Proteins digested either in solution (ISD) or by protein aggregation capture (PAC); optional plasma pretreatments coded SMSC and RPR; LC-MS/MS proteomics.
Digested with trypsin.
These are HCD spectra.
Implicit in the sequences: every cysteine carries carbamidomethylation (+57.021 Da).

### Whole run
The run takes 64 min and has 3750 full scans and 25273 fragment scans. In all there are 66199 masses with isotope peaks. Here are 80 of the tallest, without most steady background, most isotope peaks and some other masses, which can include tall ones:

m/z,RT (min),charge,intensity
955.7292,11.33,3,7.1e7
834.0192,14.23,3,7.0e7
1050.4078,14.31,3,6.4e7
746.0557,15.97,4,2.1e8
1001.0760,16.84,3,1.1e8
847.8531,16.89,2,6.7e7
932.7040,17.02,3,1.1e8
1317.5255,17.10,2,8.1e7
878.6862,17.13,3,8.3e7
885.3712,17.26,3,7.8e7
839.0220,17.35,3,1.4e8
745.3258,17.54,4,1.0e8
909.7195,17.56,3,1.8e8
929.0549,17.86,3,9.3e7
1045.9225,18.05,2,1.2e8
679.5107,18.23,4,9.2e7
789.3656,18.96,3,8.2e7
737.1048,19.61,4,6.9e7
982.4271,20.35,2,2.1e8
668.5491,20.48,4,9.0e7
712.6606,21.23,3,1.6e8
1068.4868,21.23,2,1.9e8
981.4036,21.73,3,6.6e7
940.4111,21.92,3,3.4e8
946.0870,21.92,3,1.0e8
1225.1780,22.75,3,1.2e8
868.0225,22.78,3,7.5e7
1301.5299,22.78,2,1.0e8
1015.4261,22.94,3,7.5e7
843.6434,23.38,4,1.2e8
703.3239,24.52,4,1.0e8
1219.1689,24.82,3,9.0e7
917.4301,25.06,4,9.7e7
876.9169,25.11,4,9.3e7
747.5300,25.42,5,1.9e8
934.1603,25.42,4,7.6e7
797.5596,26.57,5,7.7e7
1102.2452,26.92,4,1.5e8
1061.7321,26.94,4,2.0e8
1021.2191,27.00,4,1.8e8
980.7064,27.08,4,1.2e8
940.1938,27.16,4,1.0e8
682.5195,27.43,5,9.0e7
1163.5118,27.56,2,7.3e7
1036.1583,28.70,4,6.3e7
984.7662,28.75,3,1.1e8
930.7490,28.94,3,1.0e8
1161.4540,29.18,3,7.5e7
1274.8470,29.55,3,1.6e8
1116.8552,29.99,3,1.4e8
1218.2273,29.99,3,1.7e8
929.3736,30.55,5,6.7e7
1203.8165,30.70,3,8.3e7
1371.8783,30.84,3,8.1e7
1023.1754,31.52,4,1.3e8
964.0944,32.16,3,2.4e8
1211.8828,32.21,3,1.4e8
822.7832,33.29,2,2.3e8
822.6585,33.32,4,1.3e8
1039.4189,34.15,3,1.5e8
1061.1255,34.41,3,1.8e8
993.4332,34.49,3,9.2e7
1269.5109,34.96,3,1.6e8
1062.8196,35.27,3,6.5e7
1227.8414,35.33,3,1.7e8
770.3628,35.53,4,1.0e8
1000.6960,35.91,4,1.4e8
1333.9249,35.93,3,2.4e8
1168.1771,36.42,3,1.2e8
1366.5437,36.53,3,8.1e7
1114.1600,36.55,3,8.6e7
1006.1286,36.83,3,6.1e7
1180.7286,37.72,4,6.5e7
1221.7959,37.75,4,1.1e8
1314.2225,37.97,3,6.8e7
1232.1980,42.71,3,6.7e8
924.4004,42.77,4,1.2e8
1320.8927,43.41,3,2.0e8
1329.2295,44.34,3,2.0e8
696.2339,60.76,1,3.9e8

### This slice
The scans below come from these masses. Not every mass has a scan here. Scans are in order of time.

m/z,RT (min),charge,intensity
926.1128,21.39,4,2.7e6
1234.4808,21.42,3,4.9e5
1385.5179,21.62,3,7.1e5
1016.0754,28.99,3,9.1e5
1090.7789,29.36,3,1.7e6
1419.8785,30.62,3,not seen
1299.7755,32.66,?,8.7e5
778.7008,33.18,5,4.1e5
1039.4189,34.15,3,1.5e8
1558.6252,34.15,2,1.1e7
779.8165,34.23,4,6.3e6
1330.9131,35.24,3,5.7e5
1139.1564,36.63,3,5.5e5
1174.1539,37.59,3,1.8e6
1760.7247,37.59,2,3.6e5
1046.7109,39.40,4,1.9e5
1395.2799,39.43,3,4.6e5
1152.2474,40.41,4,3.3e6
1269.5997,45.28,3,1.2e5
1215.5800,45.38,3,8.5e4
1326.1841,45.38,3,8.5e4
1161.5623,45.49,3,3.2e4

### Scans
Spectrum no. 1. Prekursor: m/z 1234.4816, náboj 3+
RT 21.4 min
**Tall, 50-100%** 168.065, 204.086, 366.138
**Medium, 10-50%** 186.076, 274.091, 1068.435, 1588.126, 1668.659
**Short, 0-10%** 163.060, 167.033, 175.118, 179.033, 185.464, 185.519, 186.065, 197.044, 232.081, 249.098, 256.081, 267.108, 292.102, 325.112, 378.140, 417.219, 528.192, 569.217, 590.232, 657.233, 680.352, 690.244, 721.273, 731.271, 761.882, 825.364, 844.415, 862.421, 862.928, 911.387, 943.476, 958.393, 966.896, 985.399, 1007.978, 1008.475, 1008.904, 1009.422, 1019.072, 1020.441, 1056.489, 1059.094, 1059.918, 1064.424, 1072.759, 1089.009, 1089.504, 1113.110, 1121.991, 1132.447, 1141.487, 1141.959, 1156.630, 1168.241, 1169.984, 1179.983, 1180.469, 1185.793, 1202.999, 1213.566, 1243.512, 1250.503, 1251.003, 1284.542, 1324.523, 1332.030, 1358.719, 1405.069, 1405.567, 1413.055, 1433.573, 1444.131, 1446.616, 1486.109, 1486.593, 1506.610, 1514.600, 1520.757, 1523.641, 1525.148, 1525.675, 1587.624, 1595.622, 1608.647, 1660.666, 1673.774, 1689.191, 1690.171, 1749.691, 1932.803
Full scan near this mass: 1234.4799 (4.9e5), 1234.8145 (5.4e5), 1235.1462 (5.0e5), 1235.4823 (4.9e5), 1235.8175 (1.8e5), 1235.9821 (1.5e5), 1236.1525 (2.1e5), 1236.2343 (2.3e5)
Candidate peptides: {"HEEGHMLNCTCFGQGR plus an N-glycan near 1769 Da; its composition is open": "90%"}
Identified fragments: {"y1 +R": 175.118, "y4 +GQG": 417.219, "y7 +TCF": 825.364, "y8 +C": 985.399, "b2 +HE": 267.108, "b5 +EGH": 590.232, "b6 +M": 721.273, "b2-H2O": 249.098, "b3-H2O": 378.140, "ox HexNAc-2H2O": 168.065, "ox HexNAc-H2O": 186.076, "ox HexNAc": 204.086, "ox HexHexNAc": 366.138, "ox Hex2HexNAc": 528.192, "Y0++": 966.896, "Y1++": 1068.435, "Y2++": 1169.984, "Y3++": 1251.003, "Y4++": 1332.030, "Y5++": 1413.055, "Y0": 1932.803}

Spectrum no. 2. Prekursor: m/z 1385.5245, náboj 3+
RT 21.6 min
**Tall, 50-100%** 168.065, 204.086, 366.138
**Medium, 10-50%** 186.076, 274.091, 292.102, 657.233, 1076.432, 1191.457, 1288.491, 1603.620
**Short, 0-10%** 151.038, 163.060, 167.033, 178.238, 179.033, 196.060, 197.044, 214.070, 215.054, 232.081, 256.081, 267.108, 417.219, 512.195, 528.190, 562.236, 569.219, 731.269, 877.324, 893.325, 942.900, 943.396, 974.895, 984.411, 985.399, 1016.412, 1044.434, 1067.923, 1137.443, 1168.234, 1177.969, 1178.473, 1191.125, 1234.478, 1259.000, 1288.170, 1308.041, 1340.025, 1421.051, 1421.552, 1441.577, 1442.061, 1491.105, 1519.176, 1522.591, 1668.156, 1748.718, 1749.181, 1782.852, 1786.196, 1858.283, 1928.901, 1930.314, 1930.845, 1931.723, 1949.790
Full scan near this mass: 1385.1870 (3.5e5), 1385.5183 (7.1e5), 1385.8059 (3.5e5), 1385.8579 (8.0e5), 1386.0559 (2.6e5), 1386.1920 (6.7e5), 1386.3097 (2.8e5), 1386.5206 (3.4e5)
Candidate peptides: {"HEEGHM[Oxidation]LNCTCFGQGR with an N-glycan of about 2206 Da, composition not settled": "90%"}
Identified fragments: {"y4": 417.219, "y8": 985.399, "b2 +HE": 267.108, "ox HexNAc-2H2O": 168.065, "ox HexNAc-H2O": 186.076, "ox HexNAc": 204.086, "ox NeuAc-H2O": 274.091, "ox NeuAc": 292.102, "ox HexHexNAc": 366.138, "ox HexHexNAcFuc": 512.195, "ox Hex2HexNAc": 528.190, "ox HexHexNAcNeuAc": 657.233, "Y0++": 974.895, "Y1++": 1076.432, "Y2++": 1177.969, "Y3++": 1259.000, "Y4++": 1340.025, "Y5++": 1421.051, "Y2++ 13C": 1178.473, "Y5++ 13C": 1421.552}

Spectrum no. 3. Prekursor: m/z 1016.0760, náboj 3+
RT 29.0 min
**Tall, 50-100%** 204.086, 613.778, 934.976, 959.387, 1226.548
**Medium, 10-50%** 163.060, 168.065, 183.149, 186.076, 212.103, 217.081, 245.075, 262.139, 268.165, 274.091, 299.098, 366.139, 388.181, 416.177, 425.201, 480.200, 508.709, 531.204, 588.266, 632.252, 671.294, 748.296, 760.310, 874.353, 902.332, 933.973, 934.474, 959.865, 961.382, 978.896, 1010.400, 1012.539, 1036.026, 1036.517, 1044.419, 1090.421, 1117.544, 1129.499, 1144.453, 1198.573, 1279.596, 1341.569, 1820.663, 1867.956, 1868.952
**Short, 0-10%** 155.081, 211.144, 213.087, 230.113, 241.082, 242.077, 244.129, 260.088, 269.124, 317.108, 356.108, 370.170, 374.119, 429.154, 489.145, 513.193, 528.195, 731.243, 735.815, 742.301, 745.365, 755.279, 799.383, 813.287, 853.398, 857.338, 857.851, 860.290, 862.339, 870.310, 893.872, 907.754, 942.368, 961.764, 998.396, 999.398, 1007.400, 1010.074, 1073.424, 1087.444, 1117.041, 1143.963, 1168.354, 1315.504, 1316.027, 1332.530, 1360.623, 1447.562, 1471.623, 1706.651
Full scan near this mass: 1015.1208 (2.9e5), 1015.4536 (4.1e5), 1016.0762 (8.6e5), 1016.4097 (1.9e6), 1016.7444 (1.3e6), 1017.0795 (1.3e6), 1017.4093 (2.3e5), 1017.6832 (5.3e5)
Candidate peptides: {"GDSGVDTQNSEGNADEEDPLGPNCYYDK": "99%"}
Identified fragments: {"y2 +DK": 262.139, "y3 +Y": 425.201, "y4 +Y": 588.266, "y5 +C": 748.296, "y6 +N": 862.339, "y7 +P": 959.387, "y7++": 480.200, "y8++ +G": 508.709, "y9 +L": 1129.499, "y10 +P": 1226.548, "y10++": 613.778, "y11 +D": 1341.569, "y11++": 671.294, "y12++ +E": 735.815, "y14++ +DE": 857.851, "y17++ +GNA": 978.896, "y20++ +NSE": 1143.963, "y23++ +DTQ": 1316.027, "b3 +GDS": 260.088, "b4 +G": 317.108, "b5 +V": 416.177, "b6 +D": 531.204, "b7 +T": 632.252, "b8 +Q": 760.310, "b9 +N": 874.353, "b10 +S": 961.382, "b11 +E": 1090.421, "b14 +GNA": 1332.530, "b15 +D": 1447.562, "b18 +EED": 1820.663, "y2-H2O": 244.129, "y5-NH3++": 366.139, "y7-NH3": 942.368, "y8-H2O": 998.396, "b3-H2O": 242.077, "b4-H2O": 299.098, "b6-H2O": 513.193, "b8-H2O": 742.301, "b14-NH3": 1315.504, "a5": 388.181, "p-H2O+++": 1010.074, "p-NH3+++": 1010.400, "int. GP": 155.081, "int. PL-CO": 183.149, "int. PL": 211.144, "int. PN": 212.103, "int. DP": 213.087, "int. DT": 217.081, "int. TQ": 230.113, "int. DE": 245.075, "int. PLG": 268.165, "int. GPN": 269.124, "int. DEE-H2O": 356.108, "int. DEE": 374.119, "int. GPNC": 429.154, "int. DEED": 489.145, "int. PNCYYD": 813.287, "y8-H2O 13C": 999.398}

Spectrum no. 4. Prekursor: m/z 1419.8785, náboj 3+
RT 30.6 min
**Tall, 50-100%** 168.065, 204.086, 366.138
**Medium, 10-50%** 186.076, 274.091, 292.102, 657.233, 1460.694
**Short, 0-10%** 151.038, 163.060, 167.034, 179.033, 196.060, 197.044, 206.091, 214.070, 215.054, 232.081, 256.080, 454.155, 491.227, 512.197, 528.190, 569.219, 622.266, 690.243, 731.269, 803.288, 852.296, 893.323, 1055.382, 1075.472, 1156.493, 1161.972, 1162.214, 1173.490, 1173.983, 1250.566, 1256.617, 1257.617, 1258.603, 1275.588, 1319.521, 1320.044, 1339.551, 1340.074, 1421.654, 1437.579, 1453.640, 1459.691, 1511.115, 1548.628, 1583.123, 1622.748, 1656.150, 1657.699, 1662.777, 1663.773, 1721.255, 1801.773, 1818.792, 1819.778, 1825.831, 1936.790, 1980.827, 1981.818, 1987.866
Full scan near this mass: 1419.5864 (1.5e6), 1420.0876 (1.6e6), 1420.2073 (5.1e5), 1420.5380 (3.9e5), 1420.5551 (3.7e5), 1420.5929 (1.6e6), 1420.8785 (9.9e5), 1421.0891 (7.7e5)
Candidate peptides: {"LGN[Glycan:HexNAc5Hex6Fuc1NeuAc3]WSAMPSCK": "90%"}
Identified fragments: {"y4": 491.227, "y5 +M": 622.266, "ox HexNAc-2H2O": 168.065, "ox HexNAc-H2O": 186.076, "ox HexNAc": 204.086, "ox NeuAc-H2O": 274.091, "ox NeuAc": 292.102, "ox HexHexNAc": 366.138, "ox HexHexNAcFuc": 512.197, "ox Hex2HexNAc": 528.190, "ox HexHexNAcNeuAc": 657.233, "Y0": 1250.566, "Y1": 1453.640, "Y3": 1818.792, "Y4": 1980.827, "Y4 13C": 1981.818}

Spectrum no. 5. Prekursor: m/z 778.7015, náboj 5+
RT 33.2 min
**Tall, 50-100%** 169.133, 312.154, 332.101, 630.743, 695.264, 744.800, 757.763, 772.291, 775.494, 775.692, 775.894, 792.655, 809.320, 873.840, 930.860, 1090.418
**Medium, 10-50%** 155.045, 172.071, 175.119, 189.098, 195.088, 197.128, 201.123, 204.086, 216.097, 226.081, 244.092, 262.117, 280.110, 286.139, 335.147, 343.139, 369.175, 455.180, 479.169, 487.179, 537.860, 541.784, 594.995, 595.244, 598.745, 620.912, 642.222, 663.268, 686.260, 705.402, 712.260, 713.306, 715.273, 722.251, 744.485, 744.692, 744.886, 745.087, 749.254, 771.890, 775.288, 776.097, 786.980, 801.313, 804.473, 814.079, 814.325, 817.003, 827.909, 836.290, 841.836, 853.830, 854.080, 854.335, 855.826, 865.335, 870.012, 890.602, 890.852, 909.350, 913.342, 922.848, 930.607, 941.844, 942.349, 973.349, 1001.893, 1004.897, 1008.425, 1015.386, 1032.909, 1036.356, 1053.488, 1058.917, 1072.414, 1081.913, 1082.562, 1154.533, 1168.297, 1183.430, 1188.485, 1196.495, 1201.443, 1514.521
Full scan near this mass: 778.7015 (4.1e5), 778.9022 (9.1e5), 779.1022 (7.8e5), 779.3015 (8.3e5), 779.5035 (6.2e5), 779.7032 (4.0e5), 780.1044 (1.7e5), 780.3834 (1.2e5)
Candidate peptides: {"GNCFCYGHASECAPVDGFNEEVEGMVHGHCM[Oxidation]CR": "99%"}
Identified fragments: {"y1 +R": 175.119, "y2 +C": 335.147, "y4 +CM[Oxidation]": 642.222, "y6 +GH": 836.290, "y7 +H": 973.349, "y7++": 487.179, "y8 +V": 1072.414, "y10++ +GM": 630.743, "y11++ +E": 695.264, "y12++ +V": 744.800, "y13++ +E": 809.320, "y14++ +E": 873.840, "y15++ +N": 930.860, "y15+++": 620.912, "y17++ +GF": 1032.909, "y18++ +D": 1090.418, "y20++ +PV": 1188.485, "y20+++": 792.655, "y31^5": 744.485, "b2 +GN": 172.071, "b3 +C": 332.101, "b4 +F": 479.169, "b12++": 722.251, "b13 +A": 1514.521, "b13++": 757.763, "b15++ +PV": 855.826, "b16++ +D": 913.342, "b17++ +G": 941.844, "b18++ +F": 1015.386, "b21++ +NEE": 1201.443, "y5-CH4SO": 715.273, "y6-CH4SO": 772.291, "y7-CH4SO": 909.350, "y7-CH4SO++": 455.180, "y8-CH4SO": 1008.425, "y10-CH4SO++": 598.745, "y11-CH4SO++": 663.268, "y11-H2O++": 686.260, "y14-CH4SO++": 841.836, "y14-NH3++": 865.335, "y18-NH3++": 1081.913, "b2-NH3": 155.045, "b13-NH3++": 749.254, "p-NH3^5": 775.288, "int. PV-CO": 169.133, "int. GH": 195.088, "int. PV": 197.128, "int. NE-CO": 216.097, "int. NE-H2O": 226.081, "int. NE": 244.092, "int. FN": 262.117, "int. VEG": 286.139, "int. PVD": 312.154, "int. PVDG": 369.175, "y31^5 13C": 744.692, "p-NH3^5 13C": 775.494, "p-NH3^5 13C2": 775.692, "p-NH3^5 13C3": 775.894, "b17++ 13C": 942.349}

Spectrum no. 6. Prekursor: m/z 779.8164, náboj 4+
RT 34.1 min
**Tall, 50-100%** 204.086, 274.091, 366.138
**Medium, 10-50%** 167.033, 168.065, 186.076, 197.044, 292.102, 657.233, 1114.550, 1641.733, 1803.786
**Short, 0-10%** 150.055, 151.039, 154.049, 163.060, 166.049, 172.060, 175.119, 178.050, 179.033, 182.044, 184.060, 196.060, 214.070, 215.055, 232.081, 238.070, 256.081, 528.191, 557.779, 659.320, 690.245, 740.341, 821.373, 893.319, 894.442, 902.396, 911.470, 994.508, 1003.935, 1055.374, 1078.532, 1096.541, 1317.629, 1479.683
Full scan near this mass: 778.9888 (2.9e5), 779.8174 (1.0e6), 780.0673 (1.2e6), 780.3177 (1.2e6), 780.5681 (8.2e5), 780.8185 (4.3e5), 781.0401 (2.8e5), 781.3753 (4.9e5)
Candidate peptides: unidentified

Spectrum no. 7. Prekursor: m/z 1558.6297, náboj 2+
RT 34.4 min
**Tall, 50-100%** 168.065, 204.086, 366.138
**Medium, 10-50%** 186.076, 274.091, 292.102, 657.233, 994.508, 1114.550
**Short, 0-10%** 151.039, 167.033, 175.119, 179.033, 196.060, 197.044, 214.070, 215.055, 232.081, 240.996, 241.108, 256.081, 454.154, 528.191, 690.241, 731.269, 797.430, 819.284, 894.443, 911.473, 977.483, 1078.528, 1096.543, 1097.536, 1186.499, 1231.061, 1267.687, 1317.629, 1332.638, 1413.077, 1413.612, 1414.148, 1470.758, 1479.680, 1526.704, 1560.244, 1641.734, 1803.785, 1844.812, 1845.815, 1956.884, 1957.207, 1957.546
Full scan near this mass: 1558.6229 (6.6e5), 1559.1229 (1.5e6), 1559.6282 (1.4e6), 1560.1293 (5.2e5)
Candidate peptides: {"N[Glycan:HexNAc4Hex5NeuAc2]GSLFAFR": "90%"}
Identified fragments: {"y1 +R": 175.119, "y7": 797.430, "ox HexNAc-2H2O": 168.065, "ox HexNAc-H2O": 186.076, "ox HexNAc": 204.086, "ox NeuAc-H2O": 274.091, "ox NeuAc": 292.102, "ox HexHexNAc": 366.138, "ox Hex2HexNAc": 528.191, "ox HexHexNAcNeuAc": 657.233, "Y0": 911.473, "Y1": 1114.550, "Y2": 1317.629, "Y3": 1479.680, "Y4": 1641.734, "Y5": 1803.785}

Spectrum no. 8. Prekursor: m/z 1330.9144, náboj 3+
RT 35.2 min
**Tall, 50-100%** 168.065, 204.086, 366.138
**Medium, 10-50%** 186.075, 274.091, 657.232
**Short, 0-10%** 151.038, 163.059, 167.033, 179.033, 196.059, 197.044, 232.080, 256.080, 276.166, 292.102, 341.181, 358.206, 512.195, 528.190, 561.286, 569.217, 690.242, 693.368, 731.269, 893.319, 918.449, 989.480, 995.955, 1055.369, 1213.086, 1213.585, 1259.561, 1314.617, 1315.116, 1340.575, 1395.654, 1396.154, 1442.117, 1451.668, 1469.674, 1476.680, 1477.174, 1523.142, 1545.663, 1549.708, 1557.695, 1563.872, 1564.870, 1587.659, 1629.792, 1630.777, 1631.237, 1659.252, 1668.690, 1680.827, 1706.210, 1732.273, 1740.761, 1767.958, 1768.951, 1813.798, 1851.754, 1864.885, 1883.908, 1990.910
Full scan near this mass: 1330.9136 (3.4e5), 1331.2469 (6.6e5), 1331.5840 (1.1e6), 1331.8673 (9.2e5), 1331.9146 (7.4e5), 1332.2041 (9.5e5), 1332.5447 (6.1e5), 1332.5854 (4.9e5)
Candidate peptides: no confident match

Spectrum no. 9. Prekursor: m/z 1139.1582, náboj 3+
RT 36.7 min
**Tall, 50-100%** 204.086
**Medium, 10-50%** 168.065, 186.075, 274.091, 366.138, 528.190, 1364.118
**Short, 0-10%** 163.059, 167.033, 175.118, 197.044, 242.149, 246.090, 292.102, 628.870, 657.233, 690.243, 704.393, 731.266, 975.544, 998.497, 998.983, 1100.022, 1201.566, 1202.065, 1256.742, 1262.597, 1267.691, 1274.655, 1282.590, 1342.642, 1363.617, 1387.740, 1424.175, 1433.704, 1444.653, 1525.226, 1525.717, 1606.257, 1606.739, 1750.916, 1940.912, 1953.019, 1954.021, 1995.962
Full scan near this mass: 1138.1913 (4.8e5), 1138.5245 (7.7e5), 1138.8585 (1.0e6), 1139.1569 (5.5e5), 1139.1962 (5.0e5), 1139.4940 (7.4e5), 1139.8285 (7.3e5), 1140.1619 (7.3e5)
Candidate peptides: unassigned

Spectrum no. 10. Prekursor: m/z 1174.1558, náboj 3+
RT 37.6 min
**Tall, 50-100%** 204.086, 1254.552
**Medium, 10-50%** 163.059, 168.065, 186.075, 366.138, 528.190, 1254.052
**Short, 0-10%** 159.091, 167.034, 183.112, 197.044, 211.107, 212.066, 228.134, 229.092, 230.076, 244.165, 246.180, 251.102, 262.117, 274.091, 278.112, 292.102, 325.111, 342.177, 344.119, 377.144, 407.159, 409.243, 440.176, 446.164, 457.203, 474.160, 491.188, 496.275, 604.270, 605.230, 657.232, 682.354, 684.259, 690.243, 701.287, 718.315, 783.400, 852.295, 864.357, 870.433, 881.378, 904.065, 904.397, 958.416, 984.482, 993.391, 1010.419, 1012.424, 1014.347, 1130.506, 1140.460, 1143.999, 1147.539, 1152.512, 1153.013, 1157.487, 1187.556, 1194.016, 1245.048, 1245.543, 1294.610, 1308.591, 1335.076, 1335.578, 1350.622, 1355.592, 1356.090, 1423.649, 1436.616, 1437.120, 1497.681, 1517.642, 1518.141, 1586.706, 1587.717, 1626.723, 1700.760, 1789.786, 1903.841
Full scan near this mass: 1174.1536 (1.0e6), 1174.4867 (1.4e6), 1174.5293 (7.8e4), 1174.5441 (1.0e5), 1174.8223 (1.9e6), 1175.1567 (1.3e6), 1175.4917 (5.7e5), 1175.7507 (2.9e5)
Candidate peptides: {"INNDFNYEFYNSTWSYVK carrying about 1216 Da of N-glycan of unsettled composition": "90%"}
Identified fragments: {"y2 +VK": 246.180, "y3 +Y": 409.243, "y4 +S": 496.275, "y5 +W": 682.354, "y6 +T": 783.400, "y7 +S": 870.433, "y8 +N": 984.482, "y9 +Y": 1147.539, "y10 +F": 1294.610, "y11 +E": 1423.649, "y12 +Y": 1586.706, "y13 +N": 1700.760, "b2 +IN": 228.134, "b3 +N": 342.177, "b4 +D": 457.203, "b5 +F": 604.270, "b6 +N": 718.315, "b7 +Y": 881.378, "b8 +E": 1010.419, "b9 +F": 1157.487, "y9-NH3": 1130.506, "b2-NH3": 211.107, "b4-NH3": 440.176, "b6-NH3": 701.287, "b7-NH3": 864.357, "b8-NH3": 993.391, "b9-NH3": 1140.460, "ox HexNAc-2H2O": 168.065, "ox HexNAc-H2O": 186.075, "ox HexNAc": 204.086, "ox HexHexNAc": 366.138, "ox Hex2HexNAc": 528.190, "Y2+++": 904.065, "Y0++": 1152.512, "Y1++": 1254.052, "Y2++": 1355.592, "Y3++": 1436.616, "Y4++": 1517.642, "int. NN": 229.092, "int. ND": 230.076, "int. SY": 251.102, "int. FN": 262.117, "int. NY": 278.112, "int. NND": 344.119, "int. NDF": 377.144, "int. NNDF": 491.188, "imm W": 159.091, "Y2+++ 13C": 904.397, "Y0++ 13C": 1153.013, "Y1++ 13C": 1254.552, "Y2++ 13C": 1356.090, "Y3++ 13C": 1437.120, "Y4++ 13C": 1518.141, "y12 13C": 1587.717}

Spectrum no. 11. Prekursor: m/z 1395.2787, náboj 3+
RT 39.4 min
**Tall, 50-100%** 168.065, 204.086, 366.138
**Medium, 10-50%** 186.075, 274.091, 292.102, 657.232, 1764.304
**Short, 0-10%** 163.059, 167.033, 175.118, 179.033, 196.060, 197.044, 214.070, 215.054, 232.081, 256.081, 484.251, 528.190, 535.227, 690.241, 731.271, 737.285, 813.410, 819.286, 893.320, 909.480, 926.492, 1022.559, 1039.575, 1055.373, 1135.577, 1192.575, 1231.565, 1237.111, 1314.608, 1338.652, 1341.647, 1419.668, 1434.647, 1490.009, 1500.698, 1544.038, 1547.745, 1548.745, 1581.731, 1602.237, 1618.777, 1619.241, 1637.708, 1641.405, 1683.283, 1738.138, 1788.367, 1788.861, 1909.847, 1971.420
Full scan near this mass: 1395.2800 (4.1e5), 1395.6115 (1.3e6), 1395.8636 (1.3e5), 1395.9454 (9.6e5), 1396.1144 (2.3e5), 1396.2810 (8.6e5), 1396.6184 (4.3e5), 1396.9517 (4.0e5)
Candidate peptides: {"IESINQQLLPLGN[Glycan:HexNAc4Hex5NeuAc1]ISDNMDR": "90%"}
Identified fragments: {"y1 +R": 175.118, "y4 +NMD": 535.227, "y6 +SD": 737.285, "y11": 1231.565, "b7": 813.410, "b8 +L": 926.492, "b9 +L": 1039.575, "ox HexNAc-2H2O": 168.065, "ox HexNAc-H2O": 186.075, "ox HexNAc": 204.086, "ox NeuAc-H2O": 274.091, "ox NeuAc": 292.102, "ox HexHexNAc": 366.138, "ox Hex2HexNAc": 528.190, "ox HexHexNAcNeuAc": 657.232, "Y0++": 1135.577, "Y1++": 1237.111, "Y2++": 1338.652, "Y3++": 1419.668, "Y4++": 1500.698, "Y5++": 1581.731, "int. INQQ": 484.251}

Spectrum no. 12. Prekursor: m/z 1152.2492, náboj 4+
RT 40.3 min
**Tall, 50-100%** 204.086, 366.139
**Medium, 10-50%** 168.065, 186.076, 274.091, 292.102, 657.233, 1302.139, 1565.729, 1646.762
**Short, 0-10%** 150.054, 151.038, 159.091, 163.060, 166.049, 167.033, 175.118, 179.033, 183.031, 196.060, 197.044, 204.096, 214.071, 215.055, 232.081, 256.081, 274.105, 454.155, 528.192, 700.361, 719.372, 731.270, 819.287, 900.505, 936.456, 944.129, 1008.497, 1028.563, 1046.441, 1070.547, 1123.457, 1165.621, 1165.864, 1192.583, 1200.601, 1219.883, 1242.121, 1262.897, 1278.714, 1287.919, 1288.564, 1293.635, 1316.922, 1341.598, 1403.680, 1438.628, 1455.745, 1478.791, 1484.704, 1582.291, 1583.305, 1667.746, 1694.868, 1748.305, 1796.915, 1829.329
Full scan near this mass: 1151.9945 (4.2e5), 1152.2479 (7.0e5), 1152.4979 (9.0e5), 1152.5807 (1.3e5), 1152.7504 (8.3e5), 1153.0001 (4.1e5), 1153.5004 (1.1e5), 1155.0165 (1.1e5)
Candidate peptides: {"FN[Glycan:HexNAc4Hex5NeuAc2]LTETSEAEIHQSFQHLLR selected as M+1": "90%"}
Identified fragments: {"y1 +R": 175.118, "y7": 900.505, "y8 +Q": 1028.563, "y9 +H": 1165.621, "y10 +I": 1278.714, "y12 +AE": 1478.791, "y14 +SE": 1694.868, "ox HexNAc-2H2O": 168.065, "ox HexNAc-H2O": 186.076, "ox HexNAc": 204.086, "ox NeuAc-H2O": 274.091, "ox NeuAc": 292.102, "ox HexHexNAc": 366.139, "ox Hex2HexNAc": 528.192, "ox HexHexNAcNeuAc": 657.233, "Y0++": 1200.601, "Y1++": 1302.139, "Y2++": 1403.680, "Y3++": 1484.704, "Y4++": 1565.729, "Y5++": 1646.762}

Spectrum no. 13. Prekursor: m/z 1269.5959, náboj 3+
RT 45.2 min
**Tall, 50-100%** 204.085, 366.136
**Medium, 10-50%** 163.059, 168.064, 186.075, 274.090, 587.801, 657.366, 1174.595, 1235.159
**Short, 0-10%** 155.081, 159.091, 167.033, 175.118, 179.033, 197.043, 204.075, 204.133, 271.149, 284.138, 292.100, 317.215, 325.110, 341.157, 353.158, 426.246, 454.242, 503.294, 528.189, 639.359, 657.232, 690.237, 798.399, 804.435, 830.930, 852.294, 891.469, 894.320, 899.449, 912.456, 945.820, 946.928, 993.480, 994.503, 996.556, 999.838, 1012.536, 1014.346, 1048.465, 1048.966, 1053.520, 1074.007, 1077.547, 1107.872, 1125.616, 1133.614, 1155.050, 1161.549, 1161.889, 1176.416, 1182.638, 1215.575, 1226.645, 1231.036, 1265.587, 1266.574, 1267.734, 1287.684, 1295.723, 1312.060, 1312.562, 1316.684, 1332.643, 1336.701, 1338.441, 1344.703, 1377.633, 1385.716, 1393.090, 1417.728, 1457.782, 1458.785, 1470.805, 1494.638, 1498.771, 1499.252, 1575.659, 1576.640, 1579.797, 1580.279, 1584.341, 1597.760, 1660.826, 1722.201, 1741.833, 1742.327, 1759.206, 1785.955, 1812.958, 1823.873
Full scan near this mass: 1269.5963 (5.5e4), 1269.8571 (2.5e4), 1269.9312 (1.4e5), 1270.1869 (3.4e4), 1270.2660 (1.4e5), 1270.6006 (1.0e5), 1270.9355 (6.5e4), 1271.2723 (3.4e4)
Candidate peptides: {"RNPNITLIGLPWSFPGWLGK with an N-glycan of about 1541 Da, composition not settled": "90%"}
Identified fragments: {"y2 +GK": 204.133, "y3 +L": 317.215, "y4 +W": 503.294, "y6 +PG": 657.366, "y7 +F": 804.435, "y8 +S": 891.469, "y9 +W": 1077.547, "y10 +P": 1174.595, "y10++": 587.801, "y11 +L": 1287.684, "y12 +G": 1344.703, "y13 +I": 1457.782, "b2 +RN": 271.149, "ox HexNAc-2H2O": 168.064, "ox HexNAc-H2O": 186.075, "ox HexNAc": 204.085, "ox HexHexNAc": 366.136, "ox Hex2HexNAc": 528.189, "Y5+++": 1053.520, "Y0++": 1133.614, "Y1++": 1235.159, "Y2++": 1336.701, "Y3++": 1417.728, "int. PG": 155.081, "int. PW": 284.138, "int. PGW": 341.157, "int. GLPW": 454.242, "imm W": 159.091, "y13 13C": 1458.785}

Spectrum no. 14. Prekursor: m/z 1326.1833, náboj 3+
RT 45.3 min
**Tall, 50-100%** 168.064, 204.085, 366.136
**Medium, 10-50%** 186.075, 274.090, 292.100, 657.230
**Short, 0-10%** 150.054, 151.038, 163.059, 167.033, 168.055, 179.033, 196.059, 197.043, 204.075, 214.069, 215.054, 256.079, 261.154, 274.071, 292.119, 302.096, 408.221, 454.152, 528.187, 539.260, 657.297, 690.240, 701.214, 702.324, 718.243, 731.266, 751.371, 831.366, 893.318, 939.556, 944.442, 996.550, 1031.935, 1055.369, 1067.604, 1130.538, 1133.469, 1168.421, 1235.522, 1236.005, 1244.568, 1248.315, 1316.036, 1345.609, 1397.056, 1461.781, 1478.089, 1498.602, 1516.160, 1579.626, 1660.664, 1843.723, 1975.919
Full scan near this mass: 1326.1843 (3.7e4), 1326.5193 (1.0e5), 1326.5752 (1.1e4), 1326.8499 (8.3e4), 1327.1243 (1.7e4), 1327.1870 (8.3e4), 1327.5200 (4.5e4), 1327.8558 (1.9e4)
Candidate peptides: {"DADACN[Glycan:HexNAc4Hex5NeuAc1]ATNWIEYMFNK": "90%"}
Identified fragments: {"y2 +NK": 261.154, "y3 +F": 408.221, "y4 +M": 539.260, "y5 +Y": 702.324, "y6 +E": 831.366, "y7 +I": 944.442, "y9 +NW": 1244.568, "y10 +T": 1345.609, "b3 +DAD": 302.096, "b7": 718.243, "b7-NH3": 701.214, "ox HexNAc-2H2O": 168.064, "ox HexNAc-H2O": 186.075, "ox HexNAc": 204.085, "ox NeuAc-H2O": 274.090, "ox NeuAc": 292.100, "ox HexHexNAc": 366.136, "ox Hex2HexNAc": 528.187, "ox HexHexNAcNeuAc": 657.230, "Y0++": 1031.935, "Y1++": 1133.469, "Y3++": 1316.036, "Y4++": 1397.056, "Y5++": 1478.089}

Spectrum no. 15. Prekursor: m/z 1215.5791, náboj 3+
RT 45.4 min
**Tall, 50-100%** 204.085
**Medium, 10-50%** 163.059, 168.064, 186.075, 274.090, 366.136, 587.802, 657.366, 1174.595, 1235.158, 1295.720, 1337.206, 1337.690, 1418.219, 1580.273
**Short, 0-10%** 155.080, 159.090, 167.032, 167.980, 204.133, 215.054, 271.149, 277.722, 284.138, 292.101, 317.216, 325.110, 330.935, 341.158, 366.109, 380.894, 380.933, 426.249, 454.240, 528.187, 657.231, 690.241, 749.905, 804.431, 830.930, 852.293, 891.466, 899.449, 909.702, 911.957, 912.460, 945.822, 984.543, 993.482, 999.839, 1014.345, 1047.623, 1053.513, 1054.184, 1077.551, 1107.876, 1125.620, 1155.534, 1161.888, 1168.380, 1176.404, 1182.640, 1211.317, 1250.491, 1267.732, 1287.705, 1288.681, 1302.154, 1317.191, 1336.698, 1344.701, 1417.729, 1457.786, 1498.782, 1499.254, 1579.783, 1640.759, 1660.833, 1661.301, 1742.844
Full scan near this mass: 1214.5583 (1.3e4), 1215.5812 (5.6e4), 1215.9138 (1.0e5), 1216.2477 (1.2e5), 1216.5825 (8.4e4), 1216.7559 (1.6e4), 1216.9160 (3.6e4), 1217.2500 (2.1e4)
Candidate peptides: {"RNPNITLIGLPWSFPGWLGK plus an N-glycan near 1378 Da; its composition is open": "90%"}
Identified fragments: {"y2 +GK": 204.133, "y3 +L": 317.216, "y6 +PGW": 657.366, "y7 +F": 804.431, "y8 +S": 891.466, "y9 +W": 1077.551, "y10 +P": 1174.595, "y10++": 587.802, "y12 +GL": 1344.701, "y13 +I": 1457.786, "b2 +RN": 271.149, "ox HexNAc-2H2O": 168.064, "ox HexNAc-H2O": 186.075, "ox HexNAc": 204.085, "ox HexHexNAc": 366.136, "ox Hex2HexNAc": 528.187, "Y5+++": 1053.513, "Y1++": 1235.158, "Y2++": 1336.698, "Y3++": 1417.729, "Y5++": 1579.783, "int. PG": 155.080, "int. PW": 284.138, "int. PGW": 341.158, "int. GLPW": 454.240, "imm W": 159.090, "Y2++ 13C": 1337.206, "Y3++ 13C": 1418.219}

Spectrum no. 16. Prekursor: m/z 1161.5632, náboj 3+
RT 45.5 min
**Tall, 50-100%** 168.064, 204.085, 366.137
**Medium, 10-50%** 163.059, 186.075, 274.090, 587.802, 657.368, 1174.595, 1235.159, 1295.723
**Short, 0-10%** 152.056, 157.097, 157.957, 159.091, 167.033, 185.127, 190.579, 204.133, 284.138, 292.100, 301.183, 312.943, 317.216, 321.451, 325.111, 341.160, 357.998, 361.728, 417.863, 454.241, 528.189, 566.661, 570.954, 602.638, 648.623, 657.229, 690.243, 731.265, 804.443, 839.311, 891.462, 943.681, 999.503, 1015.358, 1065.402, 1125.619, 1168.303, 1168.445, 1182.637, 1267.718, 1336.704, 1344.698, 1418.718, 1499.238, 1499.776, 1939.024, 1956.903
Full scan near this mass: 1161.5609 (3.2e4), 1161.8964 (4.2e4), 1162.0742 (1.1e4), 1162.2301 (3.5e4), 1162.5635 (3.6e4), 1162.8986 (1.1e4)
Candidate peptides: {"RNPNITLIGLPWSFPGWLGK with an N-glycan of about 1216 Da, composition not settled": "90%"}
Identified fragments: {"y2 +GK": 204.133, "y3 +L": 317.216, "y6 +PGW": 657.368, "y8 +SF": 891.462, "y10 +PW": 1174.595, "y10++": 587.802, "y12 +GL": 1344.698, "ox HexNAc-2H2O": 168.064, "ox HexNAc-H2O": 186.075, "ox HexNAc": 204.085, "ox HexHexNAc": 366.137, "ox Hex2HexNAc": 528.189, "Y4+++": 999.503, "Y1++": 1235.159, "Y2++": 1336.704, "int. PW": 284.138, "int. PGW": 341.160, "int. GLPW": 454.241, "imm W": 159.091}

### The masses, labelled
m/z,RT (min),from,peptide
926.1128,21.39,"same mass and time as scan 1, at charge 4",HEEGHMLNCTCFGQGR plus an N-glycan near 1769 Da; its composition is open
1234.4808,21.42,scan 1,HEEGHMLNCTCFGQGR plus an N-glycan near 1769 Da; its composition is open
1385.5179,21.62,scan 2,"HEEGHM[Oxidation]LNCTCFGQGR with an N-glycan of about 2206 Da, composition not settled"
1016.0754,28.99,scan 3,GDSGVDTQNSEGNADEEDPLGPNCYYDK
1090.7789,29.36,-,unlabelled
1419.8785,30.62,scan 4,LGN[Glycan:HexNAc5Hex6Fuc1NeuAc3]WSAMPSCK
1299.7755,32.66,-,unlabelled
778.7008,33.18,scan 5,GNCFCYGHASECAPVDGFNEEVEGMVHGHCM[Oxidation]CR
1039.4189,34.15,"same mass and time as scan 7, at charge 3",N[Glycan:HexNAc4Hex5NeuAc2]GSLFAFR
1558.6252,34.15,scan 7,N[Glycan:HexNAc4Hex5NeuAc2]GSLFAFR
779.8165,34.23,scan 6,unlabelled
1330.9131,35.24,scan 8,unlabelled
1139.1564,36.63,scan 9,unlabelled
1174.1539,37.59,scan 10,INNDFNYEFYNSTWSYVK carrying about 1216 Da of N-glycan of unsettled composition
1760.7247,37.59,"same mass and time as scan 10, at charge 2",INNDFNYEFYNSTWSYVK plus an N-glycan near 1216 Da; its composition is open
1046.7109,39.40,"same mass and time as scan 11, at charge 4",IESINQQLLPLGN[Glycan:HexNAc4Hex5NeuAc1]ISDNMDR
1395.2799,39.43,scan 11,IESINQQLLPLGN[Glycan:HexNAc4Hex5NeuAc1]ISDNMDR
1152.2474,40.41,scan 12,FN[Glycan:HexNAc4Hex5NeuAc2]LTETSEAEIHQSFQHLLR selected as M+1
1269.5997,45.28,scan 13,"RNPNITLIGLPWSFPGWLGK with an N-glycan of about 1541 Da, composition not settled"
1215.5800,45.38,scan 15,"RNPNITLIGLPWSFPGWLGK with an N-glycan of about 1378 Da, composition not settled"
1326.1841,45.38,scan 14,DADACN[Glycan:HexNAc4Hex5NeuAc1]ATNWIEYMFNK
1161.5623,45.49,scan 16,"RNPNITLIGLPWSFPGWLGK, glycosylated (about 1216 Da of glycan, composition uncertain)"